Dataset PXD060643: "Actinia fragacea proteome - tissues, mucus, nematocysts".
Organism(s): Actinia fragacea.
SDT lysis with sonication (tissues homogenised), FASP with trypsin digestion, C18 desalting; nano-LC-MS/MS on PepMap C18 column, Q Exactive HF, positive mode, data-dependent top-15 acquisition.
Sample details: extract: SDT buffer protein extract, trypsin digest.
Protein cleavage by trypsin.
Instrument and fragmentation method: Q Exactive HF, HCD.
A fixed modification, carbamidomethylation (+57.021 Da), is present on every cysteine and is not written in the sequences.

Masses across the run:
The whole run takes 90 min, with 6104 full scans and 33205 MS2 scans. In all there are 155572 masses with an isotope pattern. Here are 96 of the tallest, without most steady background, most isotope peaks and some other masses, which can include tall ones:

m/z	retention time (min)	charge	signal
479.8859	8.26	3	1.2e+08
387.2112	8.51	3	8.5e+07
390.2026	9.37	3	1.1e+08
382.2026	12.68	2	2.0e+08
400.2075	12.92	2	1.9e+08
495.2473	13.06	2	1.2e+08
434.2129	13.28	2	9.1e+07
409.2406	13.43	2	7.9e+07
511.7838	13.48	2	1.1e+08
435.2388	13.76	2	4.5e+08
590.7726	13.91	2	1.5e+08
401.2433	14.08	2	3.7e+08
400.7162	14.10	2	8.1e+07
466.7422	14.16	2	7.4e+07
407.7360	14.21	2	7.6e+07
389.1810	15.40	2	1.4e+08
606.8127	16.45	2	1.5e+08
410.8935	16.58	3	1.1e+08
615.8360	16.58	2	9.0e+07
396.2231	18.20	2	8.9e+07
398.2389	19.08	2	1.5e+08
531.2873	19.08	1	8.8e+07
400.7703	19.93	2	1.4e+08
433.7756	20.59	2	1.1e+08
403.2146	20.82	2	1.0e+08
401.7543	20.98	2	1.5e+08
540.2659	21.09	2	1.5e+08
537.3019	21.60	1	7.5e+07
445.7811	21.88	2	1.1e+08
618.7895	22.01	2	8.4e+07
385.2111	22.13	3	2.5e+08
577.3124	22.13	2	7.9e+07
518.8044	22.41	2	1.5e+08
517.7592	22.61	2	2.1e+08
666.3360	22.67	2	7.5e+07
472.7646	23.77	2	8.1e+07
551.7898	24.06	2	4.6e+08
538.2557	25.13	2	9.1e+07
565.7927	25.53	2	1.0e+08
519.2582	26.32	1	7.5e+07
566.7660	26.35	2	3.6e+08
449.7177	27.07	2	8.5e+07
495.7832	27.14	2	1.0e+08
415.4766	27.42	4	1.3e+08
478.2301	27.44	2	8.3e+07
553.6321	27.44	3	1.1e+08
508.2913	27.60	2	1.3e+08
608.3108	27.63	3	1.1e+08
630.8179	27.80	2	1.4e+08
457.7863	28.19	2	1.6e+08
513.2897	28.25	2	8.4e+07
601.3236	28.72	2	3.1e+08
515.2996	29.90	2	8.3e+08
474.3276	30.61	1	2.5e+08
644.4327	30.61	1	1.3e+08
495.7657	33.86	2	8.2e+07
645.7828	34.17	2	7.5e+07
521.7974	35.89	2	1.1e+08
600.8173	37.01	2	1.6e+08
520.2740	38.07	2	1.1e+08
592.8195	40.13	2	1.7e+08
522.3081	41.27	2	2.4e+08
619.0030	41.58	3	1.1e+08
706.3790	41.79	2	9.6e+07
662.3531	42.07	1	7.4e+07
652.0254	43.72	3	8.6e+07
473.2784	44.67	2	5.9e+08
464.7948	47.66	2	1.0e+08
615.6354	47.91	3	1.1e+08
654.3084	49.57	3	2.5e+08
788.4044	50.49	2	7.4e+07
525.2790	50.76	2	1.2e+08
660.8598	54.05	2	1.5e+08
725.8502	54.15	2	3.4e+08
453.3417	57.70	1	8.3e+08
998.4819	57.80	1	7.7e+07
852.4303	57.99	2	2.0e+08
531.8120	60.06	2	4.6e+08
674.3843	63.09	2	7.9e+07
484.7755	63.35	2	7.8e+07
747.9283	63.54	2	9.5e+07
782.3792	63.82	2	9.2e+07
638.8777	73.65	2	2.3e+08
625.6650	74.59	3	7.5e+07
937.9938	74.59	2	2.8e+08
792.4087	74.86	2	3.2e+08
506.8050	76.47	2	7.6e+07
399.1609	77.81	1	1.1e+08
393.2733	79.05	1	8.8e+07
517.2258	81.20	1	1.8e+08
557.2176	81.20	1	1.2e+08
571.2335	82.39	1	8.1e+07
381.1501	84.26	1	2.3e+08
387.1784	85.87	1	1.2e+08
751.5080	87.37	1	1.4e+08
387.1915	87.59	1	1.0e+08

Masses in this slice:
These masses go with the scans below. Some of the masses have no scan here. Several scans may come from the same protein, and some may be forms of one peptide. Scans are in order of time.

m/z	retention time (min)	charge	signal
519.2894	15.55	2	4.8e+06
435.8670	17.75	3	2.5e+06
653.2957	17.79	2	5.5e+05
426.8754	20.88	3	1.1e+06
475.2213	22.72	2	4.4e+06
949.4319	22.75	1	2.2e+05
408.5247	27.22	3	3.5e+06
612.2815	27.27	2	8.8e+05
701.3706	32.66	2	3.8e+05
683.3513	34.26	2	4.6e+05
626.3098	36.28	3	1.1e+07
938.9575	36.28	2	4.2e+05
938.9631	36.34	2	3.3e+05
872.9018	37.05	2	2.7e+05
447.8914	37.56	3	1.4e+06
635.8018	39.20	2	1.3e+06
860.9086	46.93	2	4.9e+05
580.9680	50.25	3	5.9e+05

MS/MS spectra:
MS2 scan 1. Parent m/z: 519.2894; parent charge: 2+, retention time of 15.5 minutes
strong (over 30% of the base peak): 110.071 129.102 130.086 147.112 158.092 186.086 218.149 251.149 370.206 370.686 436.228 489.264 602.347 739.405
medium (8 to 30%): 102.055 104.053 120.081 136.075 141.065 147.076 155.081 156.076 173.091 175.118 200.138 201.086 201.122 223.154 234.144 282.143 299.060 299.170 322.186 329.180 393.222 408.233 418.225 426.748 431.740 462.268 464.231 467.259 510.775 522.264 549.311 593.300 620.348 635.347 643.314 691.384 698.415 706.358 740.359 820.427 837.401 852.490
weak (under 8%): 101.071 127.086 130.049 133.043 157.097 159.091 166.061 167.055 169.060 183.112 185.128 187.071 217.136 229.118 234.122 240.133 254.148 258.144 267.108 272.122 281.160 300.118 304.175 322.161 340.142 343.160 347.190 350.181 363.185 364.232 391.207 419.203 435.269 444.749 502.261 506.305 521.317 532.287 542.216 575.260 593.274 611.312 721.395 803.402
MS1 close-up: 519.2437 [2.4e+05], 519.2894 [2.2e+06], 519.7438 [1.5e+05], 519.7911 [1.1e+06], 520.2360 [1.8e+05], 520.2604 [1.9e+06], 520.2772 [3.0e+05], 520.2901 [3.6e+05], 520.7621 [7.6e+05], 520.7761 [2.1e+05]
What it could be:
1) NALHLAAEAK (almost certain)
From: Myotrophin-like (LOC116294760, A0A6P8HS28, Actinia tenebrosa)
Marked peaks:
102.055 → immonium E
110.071 → immonium H
129.102 → y1-18
130.086 → y1-17
147.112 → y1
158.092 → a2
169.060 → b2-17
173.091 → internal AE-28
185.128 → internal AL
186.086 → b2
200.138 → y2-18
201.086 → internal AE
201.122 → y2-17
218.149 → y2
223.154 → internal LH-28
251.149 → internal LH
272.122 → internal AAE
281.160 → b3-18
282.143 → b3-17
299.170 → b3
322.186 → internal ALH
329.180 → y3-18
343.160 → internal AAEA
347.190 → y3
364.232 → internal LHL
370.206 → y7(2+)
393.222 → internal HLAA
408.233 → a4
418.225 → y4
419.203 → b4-17
426.748 → y8(2+)
435.269 → internal ALHL
436.228 → b4
462.268 → y9(2+)
489.264 → y5
510.775 → prec-17(2+)
521.317 → a5
532.287 → b5-17
549.311 → b5
602.347 → y6
620.348 → b6
691.384 → b7
721.395 → y7-18
739.405 → y7
803.402 → b8-17
820.427 → b8
852.490 → y8

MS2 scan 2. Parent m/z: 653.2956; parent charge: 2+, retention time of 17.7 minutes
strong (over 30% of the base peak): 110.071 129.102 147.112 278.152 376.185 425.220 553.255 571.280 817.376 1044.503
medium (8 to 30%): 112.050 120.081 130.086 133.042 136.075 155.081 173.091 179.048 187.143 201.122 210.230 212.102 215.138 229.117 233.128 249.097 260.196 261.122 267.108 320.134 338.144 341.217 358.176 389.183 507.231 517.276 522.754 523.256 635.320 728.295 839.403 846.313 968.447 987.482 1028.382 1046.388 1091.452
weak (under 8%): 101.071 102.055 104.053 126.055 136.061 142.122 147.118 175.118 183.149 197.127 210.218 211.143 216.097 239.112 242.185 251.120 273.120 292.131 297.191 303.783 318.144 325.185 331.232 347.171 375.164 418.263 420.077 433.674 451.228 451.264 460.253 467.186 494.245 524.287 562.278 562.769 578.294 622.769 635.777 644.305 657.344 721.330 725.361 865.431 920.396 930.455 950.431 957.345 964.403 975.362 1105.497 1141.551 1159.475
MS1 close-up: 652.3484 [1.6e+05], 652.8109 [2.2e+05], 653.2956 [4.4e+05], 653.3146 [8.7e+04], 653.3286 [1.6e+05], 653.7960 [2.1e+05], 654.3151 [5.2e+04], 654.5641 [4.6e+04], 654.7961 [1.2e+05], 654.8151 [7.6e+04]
What it could be:
1) AEHENFCSAIK (almost certain)
From: Myotrophin-like (LOC116294760, A0A6P8HS28, Actinia tenebrosa)
Marked peaks:
102.055 → immonium E
110.071 → immonium H
120.081 → immonium F
129.102 → y1-18
130.086 → y1-17
133.042 → immonium C(cam)
147.112 → y1
173.091 → a2
242.185 → y2-18
260.196 → y2
320.134 → b3-18
331.232 → y3
338.144 → b3
418.263 → y4
467.186 → b4
553.255 → y9(2+)
578.294 → y5
725.361 → y6
728.295 → b6
839.403 → y7
950.431 → y8-18
957.345 → b8-18
968.447 → y8
975.362 → b8
1028.382 → b9-18
1046.388 → b9
1105.497 → y9
1159.475 → b10

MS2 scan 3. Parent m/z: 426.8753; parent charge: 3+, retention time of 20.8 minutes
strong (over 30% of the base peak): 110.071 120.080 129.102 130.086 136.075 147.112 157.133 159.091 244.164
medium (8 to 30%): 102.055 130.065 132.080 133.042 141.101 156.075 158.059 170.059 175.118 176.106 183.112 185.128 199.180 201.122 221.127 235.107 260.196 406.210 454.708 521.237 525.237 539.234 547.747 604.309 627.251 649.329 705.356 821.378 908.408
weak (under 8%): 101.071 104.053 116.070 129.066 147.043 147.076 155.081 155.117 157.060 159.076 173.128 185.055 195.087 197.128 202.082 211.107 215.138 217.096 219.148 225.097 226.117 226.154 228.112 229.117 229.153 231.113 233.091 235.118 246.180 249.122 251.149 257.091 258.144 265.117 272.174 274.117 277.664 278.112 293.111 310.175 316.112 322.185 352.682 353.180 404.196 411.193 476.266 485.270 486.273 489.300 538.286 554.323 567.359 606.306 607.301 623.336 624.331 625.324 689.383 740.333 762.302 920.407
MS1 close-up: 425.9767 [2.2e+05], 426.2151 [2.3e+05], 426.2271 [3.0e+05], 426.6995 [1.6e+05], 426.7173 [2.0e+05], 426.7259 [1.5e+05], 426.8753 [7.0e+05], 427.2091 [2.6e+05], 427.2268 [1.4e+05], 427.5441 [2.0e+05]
What it could be:
1) AIWSGDKDCVK (almost certain)
From: Myotrophin-like (LOC116294760, A0A6P8HS28, Actinia tenebrosa)
Marked peaks:
129.102 → y1-18
130.086 → y1-17
133.042 → immonium C(cam)
147.112 → y1
157.133 → a2
159.091 → immonium W
185.128 → b2
229.153 → y2-17
246.180 → y2
406.210 → y3
411.193 → y7(2+)
454.708 → y8(2+)
521.237 → y4
539.234 → y9-17(2+)
547.747 → y9(2+)
649.329 → y5
821.378 → y7
908.408 → y8

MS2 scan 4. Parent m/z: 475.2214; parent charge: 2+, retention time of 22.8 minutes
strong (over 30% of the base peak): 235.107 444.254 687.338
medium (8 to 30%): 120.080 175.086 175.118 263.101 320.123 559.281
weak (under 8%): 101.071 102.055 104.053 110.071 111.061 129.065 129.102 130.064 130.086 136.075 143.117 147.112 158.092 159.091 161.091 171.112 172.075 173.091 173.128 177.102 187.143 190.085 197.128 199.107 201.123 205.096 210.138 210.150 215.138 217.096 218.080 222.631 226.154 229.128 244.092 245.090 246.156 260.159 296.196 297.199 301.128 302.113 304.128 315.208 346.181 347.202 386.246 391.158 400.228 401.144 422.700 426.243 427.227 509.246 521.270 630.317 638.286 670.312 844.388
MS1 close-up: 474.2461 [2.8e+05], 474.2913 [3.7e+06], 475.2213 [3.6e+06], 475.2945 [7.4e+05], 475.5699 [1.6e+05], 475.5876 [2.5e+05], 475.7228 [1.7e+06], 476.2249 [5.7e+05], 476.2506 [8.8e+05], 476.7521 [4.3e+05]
What it could be:
1) DFGADPTAR (almost certain)
From: Myotrophin-like (LOC116294760, A0A6P8HS28, Actinia tenebrosa)
Marked peaks:
101.071 → internal GA-28
120.080 → immonium F
129.065 → internal GA
158.092 → y1-17
171.112 → internal PT-28
173.091 → internal TA
175.118 → y1
177.102 → internal FG-28
199.107 → internal PT
205.096 → internal FG
222.631 → y4(2+)
229.128 → y2-17
235.107 → a2
244.092 → internal GAD
245.090 → b2-18
246.156 → y2
263.101 → b2
302.113 → b3-18
320.123 → b3
347.202 → y3
391.158 → b4
426.243 → y4-18
427.227 → y4-17
444.254 → y4
559.281 → y5
630.317 → y6
670.312 → y7-17
687.338 → y7

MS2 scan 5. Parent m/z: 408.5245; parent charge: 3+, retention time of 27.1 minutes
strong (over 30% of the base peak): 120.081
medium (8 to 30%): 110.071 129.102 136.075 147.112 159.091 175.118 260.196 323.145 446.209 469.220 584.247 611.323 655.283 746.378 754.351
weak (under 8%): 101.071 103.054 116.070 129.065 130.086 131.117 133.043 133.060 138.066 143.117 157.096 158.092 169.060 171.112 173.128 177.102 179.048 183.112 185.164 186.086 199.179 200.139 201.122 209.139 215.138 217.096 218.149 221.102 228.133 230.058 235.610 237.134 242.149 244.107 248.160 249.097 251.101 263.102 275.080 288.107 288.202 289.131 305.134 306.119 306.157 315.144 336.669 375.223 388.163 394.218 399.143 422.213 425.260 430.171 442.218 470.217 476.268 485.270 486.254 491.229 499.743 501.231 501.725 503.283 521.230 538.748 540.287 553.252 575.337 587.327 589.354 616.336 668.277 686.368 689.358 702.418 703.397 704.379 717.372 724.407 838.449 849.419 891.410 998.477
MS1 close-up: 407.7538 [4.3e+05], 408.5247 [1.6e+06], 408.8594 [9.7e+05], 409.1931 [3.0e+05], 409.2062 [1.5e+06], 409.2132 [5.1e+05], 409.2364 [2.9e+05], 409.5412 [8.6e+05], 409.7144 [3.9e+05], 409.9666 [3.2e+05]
What it could be:
1) FGQHVADYMR (almost certain)
From: Large ribosomal subunit protein uL18 (LOC116297925, A0A6P8IBE7, Actinia tenebrosa)
Marked peaks:
101.071 → immonium Q
110.071 → immonium H
120.081 → immonium F
136.075 → immonium Y
143.117 → internal VA-28
158.092 → y1-17
171.112 → internal VA
175.118 → y1
177.102 → a2
186.086 → internal GQ
209.139 → internal HV-28
235.610 → b4(2+)
237.134 → internal HV
289.131 → y2-17
306.157 → y2
315.144 → b3-18
323.145 → internal GQH
422.213 → internal GQHV
442.218 → a4
446.209 → y7(2+)
469.220 → y3
470.217 → b4
501.231 → y8-18(2+)
501.725 → y8-17(2+)
538.748 → y9(2+)
584.247 → y4
655.283 → y5
754.351 → y6
891.410 → y7

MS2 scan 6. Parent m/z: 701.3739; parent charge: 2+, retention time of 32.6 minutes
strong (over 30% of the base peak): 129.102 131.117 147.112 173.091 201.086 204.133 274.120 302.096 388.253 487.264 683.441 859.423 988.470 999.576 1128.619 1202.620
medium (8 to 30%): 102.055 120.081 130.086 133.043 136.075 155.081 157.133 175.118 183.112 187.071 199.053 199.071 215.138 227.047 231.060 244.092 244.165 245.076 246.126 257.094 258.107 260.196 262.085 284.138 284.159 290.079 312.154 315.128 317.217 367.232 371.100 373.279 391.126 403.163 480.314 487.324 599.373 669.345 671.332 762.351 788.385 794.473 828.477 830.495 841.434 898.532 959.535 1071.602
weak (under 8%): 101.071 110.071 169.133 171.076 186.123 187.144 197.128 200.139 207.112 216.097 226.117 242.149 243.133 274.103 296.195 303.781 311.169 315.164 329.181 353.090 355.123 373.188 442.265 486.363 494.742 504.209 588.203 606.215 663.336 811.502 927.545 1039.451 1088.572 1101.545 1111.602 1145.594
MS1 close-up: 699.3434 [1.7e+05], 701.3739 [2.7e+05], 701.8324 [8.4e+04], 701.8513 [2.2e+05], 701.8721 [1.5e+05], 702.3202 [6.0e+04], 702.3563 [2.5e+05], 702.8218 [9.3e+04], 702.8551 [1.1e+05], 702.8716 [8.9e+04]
What it could be:
1) ICETSQPVVAIGK (almost certain)
From: Enoyl-CoA hydratase domain-containing protein 3, mitochondrial (LOC116288256, A0A6P8H669, Actinia tenebrosa)
Marked peaks:
101.071 → immonium Q
102.055 → immonium E
129.102 → y1-18
130.086 → y1-17
133.043 → immonium C(cam)
147.112 → y1
186.123 → y2-18
204.133 → y2
242.149 → internal AIG
246.126 → a2
274.120 → b2
296.195 → internal PVV
317.217 → y3
367.232 → internal PVVA
388.253 → y4
391.126 → internal CET
403.163 → b3
480.314 → internal PVVAI
487.324 → y5
504.209 → b4
683.441 → y7
794.473 → y8-17
811.502 → y8
898.532 → y9
999.576 → y10
1111.602 → y11-17
1128.619 → y11
Looks chimeric with: AEGGEEENTILIK (2+), giving b2 201.086, b3 258.107, y2 260.196, b4 315.128, y3 373.279, y4 486.363, y7 830.495, y8 959.535, y9 1088.572, y10 1145.594, y11 1202.620

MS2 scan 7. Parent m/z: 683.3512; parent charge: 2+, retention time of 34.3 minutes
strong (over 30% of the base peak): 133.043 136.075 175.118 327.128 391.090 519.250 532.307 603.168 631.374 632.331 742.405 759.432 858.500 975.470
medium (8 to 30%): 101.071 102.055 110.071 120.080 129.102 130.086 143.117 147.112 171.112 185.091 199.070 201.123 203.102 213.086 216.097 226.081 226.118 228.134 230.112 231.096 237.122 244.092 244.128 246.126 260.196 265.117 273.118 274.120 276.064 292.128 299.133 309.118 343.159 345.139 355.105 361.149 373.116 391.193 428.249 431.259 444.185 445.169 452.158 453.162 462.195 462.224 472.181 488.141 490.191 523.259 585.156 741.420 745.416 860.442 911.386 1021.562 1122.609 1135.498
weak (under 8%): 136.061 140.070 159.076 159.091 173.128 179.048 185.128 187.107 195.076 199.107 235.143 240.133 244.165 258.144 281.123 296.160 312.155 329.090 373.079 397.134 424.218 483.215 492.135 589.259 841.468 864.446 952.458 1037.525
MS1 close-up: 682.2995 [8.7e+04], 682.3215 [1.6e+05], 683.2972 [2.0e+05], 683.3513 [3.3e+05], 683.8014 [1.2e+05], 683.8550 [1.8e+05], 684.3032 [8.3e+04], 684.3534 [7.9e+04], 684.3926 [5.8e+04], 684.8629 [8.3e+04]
What it could be:
1) ENTYVQVTGNLK (almost certain)
From: Replication protein A 32 kDa subunit-like (LOC116303746, A0A6P8ISI1, Actinia tenebrosa)
Marked peaks:
101.071 → immonium Q
102.055 → a1
129.102 → y1-18
130.086 → y1-17
136.075 → immonium Y
147.112 → y1
216.097 → a2
226.081 → b2-18
240.133 → internal VTG-18
244.092 → b2
258.144 → internal VTG
260.196 → y2
273.118 → internal TGN
327.128 → b3-18
345.139 → b3
391.193 → internal YVQ
428.249 → internal VQVT
431.259 → y4
490.191 → b4-18
532.307 → y5
589.259 → b5-18
631.374 → y6
741.420 → y7-18
742.405 → y7-17
759.432 → y7
841.468 → y8-17
858.500 → y8
1021.562 → y9
1122.609 → y10

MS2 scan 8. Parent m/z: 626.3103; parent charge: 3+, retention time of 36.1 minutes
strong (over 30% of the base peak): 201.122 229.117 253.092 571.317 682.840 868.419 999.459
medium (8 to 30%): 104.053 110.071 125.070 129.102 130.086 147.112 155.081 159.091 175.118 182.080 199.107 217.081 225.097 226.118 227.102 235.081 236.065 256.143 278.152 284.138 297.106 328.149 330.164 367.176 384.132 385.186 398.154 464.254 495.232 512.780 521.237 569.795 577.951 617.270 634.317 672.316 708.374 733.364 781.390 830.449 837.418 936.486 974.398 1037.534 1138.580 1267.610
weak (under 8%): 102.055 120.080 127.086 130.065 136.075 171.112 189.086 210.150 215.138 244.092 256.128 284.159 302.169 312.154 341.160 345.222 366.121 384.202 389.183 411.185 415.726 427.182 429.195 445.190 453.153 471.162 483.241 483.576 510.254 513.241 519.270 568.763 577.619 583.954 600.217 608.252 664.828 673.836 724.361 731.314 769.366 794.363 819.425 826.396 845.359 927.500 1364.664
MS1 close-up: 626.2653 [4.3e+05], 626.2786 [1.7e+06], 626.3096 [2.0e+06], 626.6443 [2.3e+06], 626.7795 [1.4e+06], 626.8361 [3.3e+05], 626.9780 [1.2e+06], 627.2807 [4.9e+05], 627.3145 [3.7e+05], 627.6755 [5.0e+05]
What it could be:
1) AGPWTPETTVEHPEAVR (almost certain)
From: Betaine--homocysteine S-methyltransferase 1-like isoform X1 (LOC116297504, A0A6P8I1E8, Actinia tenebrosa)
Marked peaks:
102.055 → immonium E
110.071 → immonium H
159.091 → immonium W
175.118 → y1
226.118 → b3
284.159 → internal TTV-18
302.169 → internal TTV
312.154 → internal TVE-18
328.149 → internal TPE
330.164 → internal TVE
341.160 → internal GPW
345.222 → y3
367.176 → internal PWT-18
385.186 → internal PWT
429.195 → internal TPET
495.232 → b5-18
513.241 → b5
519.270 → y9(2+)
569.795 → y10(2+)
571.317 → y5
634.317 → y11(2+)
673.836 → y12-18(2+)
682.840 → y12(2+)
708.374 → y6
724.361 → y13-18(2+)
733.364 → y13(2+)
826.396 → y14(2+)
837.418 → y7
936.486 → y8
1037.534 → y9
1138.580 → y10
1267.610 → y11
1364.664 → y12
Looks chimeric with: DHMSFINEMK (2+), giving y1 147.112, b2 253.092, y2 278.152, b3 384.132, b4 471.162, y4 521.237, b6 731.314, y6 781.390, b7 845.359, y7 868.419, b8 974.398, y8 999.459

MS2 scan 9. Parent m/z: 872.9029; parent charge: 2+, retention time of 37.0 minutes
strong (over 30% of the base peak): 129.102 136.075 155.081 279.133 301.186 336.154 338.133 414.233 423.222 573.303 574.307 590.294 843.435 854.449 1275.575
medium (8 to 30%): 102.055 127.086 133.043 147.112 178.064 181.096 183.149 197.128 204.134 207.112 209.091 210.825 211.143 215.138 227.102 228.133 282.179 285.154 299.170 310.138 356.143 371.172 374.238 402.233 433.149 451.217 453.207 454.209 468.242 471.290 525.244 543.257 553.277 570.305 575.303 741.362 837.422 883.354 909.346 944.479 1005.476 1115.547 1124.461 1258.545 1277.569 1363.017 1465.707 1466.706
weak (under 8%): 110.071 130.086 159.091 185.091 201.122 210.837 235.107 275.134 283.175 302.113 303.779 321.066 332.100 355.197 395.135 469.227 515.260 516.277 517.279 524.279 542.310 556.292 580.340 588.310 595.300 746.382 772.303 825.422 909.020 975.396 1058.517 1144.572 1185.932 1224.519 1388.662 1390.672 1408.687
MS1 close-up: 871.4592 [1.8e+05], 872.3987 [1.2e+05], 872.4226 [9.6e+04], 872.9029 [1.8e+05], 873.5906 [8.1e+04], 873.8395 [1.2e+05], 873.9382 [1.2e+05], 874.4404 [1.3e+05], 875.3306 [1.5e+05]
What it could be:
1) EPEICGNTPGVGMTPGK at M+1 (almost certain)
From: Replication protein A 32 kDa subunit-like (LOC116303746, A0A6P8ISI1, Actinia tenebrosa)
Marked peaks:
102.055 → a1
129.102 → y1-18
130.086 → y1-17
133.043 → immonium C(cam)
147.112 → y1
204.134 → y2
209.091 → b2-18
227.102 → b2
283.175 → y3-18
301.186 → y3
332.100 → internal CGN
338.133 → b3-18
355.197 → internal TPGV
356.143 → b3
402.233 → y4
433.149 → internal CGNT
451.217 → b4-18
469.227 → b4
515.260 → y5-18
543.257 → internal PGVGMT
590.294 → y6
746.382 → y8
825.422 → y9-18
843.435 → y9
883.354 → b8-18
944.479 → y10
1058.517 → y11
1115.547 → y12
1258.545 → y13-17
1275.575 → y13
1388.662 → y14

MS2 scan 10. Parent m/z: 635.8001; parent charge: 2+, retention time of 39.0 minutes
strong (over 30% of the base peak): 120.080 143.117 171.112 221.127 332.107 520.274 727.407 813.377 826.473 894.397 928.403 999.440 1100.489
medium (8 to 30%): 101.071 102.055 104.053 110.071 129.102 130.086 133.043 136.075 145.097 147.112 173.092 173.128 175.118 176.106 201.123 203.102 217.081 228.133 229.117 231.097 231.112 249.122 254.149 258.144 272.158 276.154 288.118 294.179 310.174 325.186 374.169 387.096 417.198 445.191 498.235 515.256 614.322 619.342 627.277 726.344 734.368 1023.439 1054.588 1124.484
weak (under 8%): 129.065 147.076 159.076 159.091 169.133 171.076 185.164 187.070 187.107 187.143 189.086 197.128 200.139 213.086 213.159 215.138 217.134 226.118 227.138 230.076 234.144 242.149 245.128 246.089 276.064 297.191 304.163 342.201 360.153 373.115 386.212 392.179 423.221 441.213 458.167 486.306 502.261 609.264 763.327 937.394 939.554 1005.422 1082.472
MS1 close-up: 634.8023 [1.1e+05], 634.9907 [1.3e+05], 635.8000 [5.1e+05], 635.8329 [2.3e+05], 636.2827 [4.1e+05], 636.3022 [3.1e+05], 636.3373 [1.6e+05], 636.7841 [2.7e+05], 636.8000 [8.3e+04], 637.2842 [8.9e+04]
What it could be:
1) GITADSVEGMYK (almost certain)
From: a variant or close relative of Large ribosomal subunit protein uL18 (LOC116297925, A0A6P8IBE7, Actinia tenebrosa)
Marked peaks:
102.055 → immonium E
104.053 → immonium M
129.102 → y1-18
130.086 → y1-17
136.075 → immonium Y
143.117 → a2
147.112 → y1
171.112 → b2
254.149 → b3-18
272.158 → b3
288.118 → internal TAD
310.174 → y2
325.186 → b4-18
441.213 → y3
498.235 → y4
609.264 → y5-18
627.277 → y5
726.344 → y6
813.377 → y7
928.403 → y8
999.440 → y9
1082.472 → y10-18
1100.489 → y10
1124.484 → b11

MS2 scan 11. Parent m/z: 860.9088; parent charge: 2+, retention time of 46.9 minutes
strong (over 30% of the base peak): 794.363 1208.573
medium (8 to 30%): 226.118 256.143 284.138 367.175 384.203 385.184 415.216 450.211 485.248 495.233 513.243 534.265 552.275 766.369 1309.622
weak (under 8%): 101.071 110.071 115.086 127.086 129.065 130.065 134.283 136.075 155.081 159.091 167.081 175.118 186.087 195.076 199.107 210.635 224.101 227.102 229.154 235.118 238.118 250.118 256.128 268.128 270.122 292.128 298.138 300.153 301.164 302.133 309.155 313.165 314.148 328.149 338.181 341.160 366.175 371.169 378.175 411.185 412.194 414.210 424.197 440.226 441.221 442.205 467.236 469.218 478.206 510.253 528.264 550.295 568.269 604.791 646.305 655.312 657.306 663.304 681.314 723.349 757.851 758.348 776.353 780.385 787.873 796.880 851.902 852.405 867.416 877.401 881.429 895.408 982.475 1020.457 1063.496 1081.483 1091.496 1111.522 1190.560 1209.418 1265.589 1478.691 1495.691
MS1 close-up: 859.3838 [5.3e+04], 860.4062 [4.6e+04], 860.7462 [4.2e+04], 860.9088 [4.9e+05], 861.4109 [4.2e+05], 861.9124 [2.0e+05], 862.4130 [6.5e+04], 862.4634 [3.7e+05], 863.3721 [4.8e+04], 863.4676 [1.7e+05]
Against scan 8, the neutral mass is about 156.11 Da lighter. The peaks in common include scan 8's b3 and b5. Shifted by that mass: scan 8's y5 to 415.216 (y4 here), y6 to 552.275 (y5 here), y7 to 681.314 (y6 here), y8 to 780.385 (y7 here), y9 to 881.429 (y8 here).
What it could be:
1) AGPWTPETTVEHPEAV (almost certain)
From: Betaine--homocysteine S-methyltransferase 1-like isoform X1 (LOC116297504, A0A6P8I1E8, Actinia tenebrosa)
Marked peaks:
101.071 → a2
110.071 → immonium H
127.086 → internal GP-28
129.065 → b2
155.081 → internal GP
159.091 → immonium W
199.107 → internal TP
226.118 → b3
227.102 → internal PE
235.118 → internal HP
256.143 → internal PW-28
284.138 → internal PW
298.138 → internal PEA
300.153 → y3-18
328.149 → internal TPE
341.160 → internal GPW
366.175 → internal VEH
367.175 → internal PWT-18
384.203 → a4
385.184 → internal PWT
412.194 → b4
415.216 → y4
441.221 → y8(2+)
442.205 → internal GPWT
485.248 → a5
495.233 → b5-18
513.243 → b5
528.264 → internal PETTV
534.265 → y5-18
552.275 → y5
604.791 → y11(2+)
646.305 → y12-18(2+)
655.312 → y12(2+)
657.306 → internal PETTVE
663.304 → y6-18
681.314 → y6
757.851 → b14-18(2+)
758.348 → b14-18(2+) isotope
780.385 → y7
787.873 → y14-18(2+)
796.880 → y14(2+)
851.902 → prec-18(2+)
852.405 → prec-18(2+) isotope
881.429 → y8
982.475 → y9
1111.522 → y10
1190.560 → y11-18
1208.573 → y11
1309.622 → y12
1495.691 → y13

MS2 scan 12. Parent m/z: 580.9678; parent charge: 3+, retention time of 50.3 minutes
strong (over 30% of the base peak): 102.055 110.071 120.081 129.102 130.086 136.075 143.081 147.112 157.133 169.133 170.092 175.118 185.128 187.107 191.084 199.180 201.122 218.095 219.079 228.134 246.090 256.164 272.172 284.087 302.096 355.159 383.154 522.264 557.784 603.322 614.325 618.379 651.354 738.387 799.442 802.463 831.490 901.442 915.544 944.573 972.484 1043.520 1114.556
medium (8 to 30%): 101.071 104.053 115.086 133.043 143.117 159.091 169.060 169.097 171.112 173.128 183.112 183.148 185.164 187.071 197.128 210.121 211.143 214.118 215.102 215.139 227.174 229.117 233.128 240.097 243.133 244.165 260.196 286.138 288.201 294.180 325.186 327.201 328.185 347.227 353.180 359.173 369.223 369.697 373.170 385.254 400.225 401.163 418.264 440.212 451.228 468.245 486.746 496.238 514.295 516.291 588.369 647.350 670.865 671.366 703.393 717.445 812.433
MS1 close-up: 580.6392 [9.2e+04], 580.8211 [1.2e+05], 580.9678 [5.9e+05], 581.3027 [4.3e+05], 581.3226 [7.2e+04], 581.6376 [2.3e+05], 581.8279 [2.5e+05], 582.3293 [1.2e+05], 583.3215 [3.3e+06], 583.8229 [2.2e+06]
What it could be:
1) EGDVILAAAYSHELPR (almost certain)
From: Large ribosomal subunit protein uL18 (LOC116297925, A0A6P8IBE7, Actinia tenebrosa)
Marked peaks:
102.055 → a1
110.071 → immonium H
136.075 → immonium Y
169.060 → b2-18
175.118 → y1
187.071 → b2
214.118 → internal AAA
256.164 → internal LAA
272.172 → y2
284.087 → b3-18
302.096 → b3
327.201 → internal LAAA
328.185 → internal DVI
369.697 → y6(2+)
373.170 → a4
383.154 → b4-18
385.254 → y3
401.163 → b4
451.228 → y7(2+)
486.746 → y8(2+)
496.238 → b5-18
514.295 → y4
522.264 → y9(2+)
557.784 → y10(2+)
614.325 → y11(2+)
651.354 → y5
670.865 → y12(2+)
671.366 → y12(2+) isotope
738.387 → y6
901.442 → y7
972.484 → y8
1043.520 → y9
1114.556 → y10

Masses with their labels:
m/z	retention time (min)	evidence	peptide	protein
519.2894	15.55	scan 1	NALHLAAEAK	Myotrophin-like (A0A6P8HS28)
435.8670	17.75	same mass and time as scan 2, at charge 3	AEHENFCSAIK	Myotrophin-like (A0A6P8HS28)
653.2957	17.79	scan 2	AEHENFCSAIK	Myotrophin-like (A0A6P8HS28)
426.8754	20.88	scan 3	AIWSGDKDCVK	Myotrophin-like (A0A6P8HS28)
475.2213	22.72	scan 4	DFGADPTAR	Myotrophin-like (A0A6P8HS28)
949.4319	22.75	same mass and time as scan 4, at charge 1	DFGADPTAR	Myotrophin-like (A0A6P8HS28)
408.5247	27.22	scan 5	FGQHVADYMR	Large ribosomal subunit protein uL18 (A0A6P8IBE7)
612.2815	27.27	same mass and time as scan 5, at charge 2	FGQHVADYMR	Large ribosomal subunit protein uL18 (A0A6P8IBE7)
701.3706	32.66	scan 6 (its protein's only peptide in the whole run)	ICETSQPVVAIGK	Enoyl-CoA hydratase domain-containing protein 3, mitochondrial (A0A6P8H669) (rests on one peptide)
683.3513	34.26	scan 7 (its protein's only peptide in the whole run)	ENTYVQVTGNLK	Replication protein A 32 kDa subunit-like (A0A6P8ISI1) (rests on one peptide)
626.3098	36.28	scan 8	AGPWTPETTVEHPEAVR	Betaine--homocysteine S-methyltransferase 1-like isoform X1 (A0A6P8I1E8)
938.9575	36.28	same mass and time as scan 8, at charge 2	AGPWTPETTVEHPEAVR	Betaine--homocysteine S-methyltransferase 1-like isoform X1 (A0A6P8I1E8)
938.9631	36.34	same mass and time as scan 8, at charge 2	AGPWTPETTVEHPEAVR	Betaine--homocysteine S-methyltransferase 1-like isoform X1 (A0A6P8I1E8)
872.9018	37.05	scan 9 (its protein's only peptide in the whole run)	EPEICGNTPGVGMTPGK at M+1	Replication protein A 32 kDa subunit-like (A0A6P8ISI1) (rests on one peptide)
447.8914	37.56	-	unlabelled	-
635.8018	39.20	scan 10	GITADSVEGMYK	a variant or close relative of Large ribosomal subunit protein uL18 (A0A6P8IBE7)
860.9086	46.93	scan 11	AGPWTPETTVEHPEAV	Betaine--homocysteine S-methyltransferase 1-like isoform X1 (A0A6P8I1E8)
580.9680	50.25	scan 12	EGDVILAAAYSHELPR	Large ribosomal subunit protein uL18 (A0A6P8IBE7)

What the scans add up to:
- Scans 1, 2, 3 and 4: 4 peptides of Myotrophin-like (LOC116294760, A0A6P8HS28, Actinia tenebrosa). These scans cover residues 9-19, 46-55, 84-94 and 98-106 of its 134 residues.
- Scans 5, 10 and 12: 3 peptides of Large ribosomal subunit protein uL18 (LOC116297925, A0A6P8IBE7, Actinia tenebrosa) or of its close relatives.
- Scans 7 and 9: 2 peptides of Replication protein A 32 kDa subunit-like (LOC116303746, A0A6P8ISI1, Actinia tenebrosa). These scans cover residues 133-144 and 184-200 of its 292 residues.
- Scans 8 and 11: 2 peptides of Betaine--homocysteine S-methyltransferase 1-like isoform X1 (LOC116297504, A0A6P8I1E8, Actinia tenebrosa). These scans cover residues 35-51 of its 408 residues.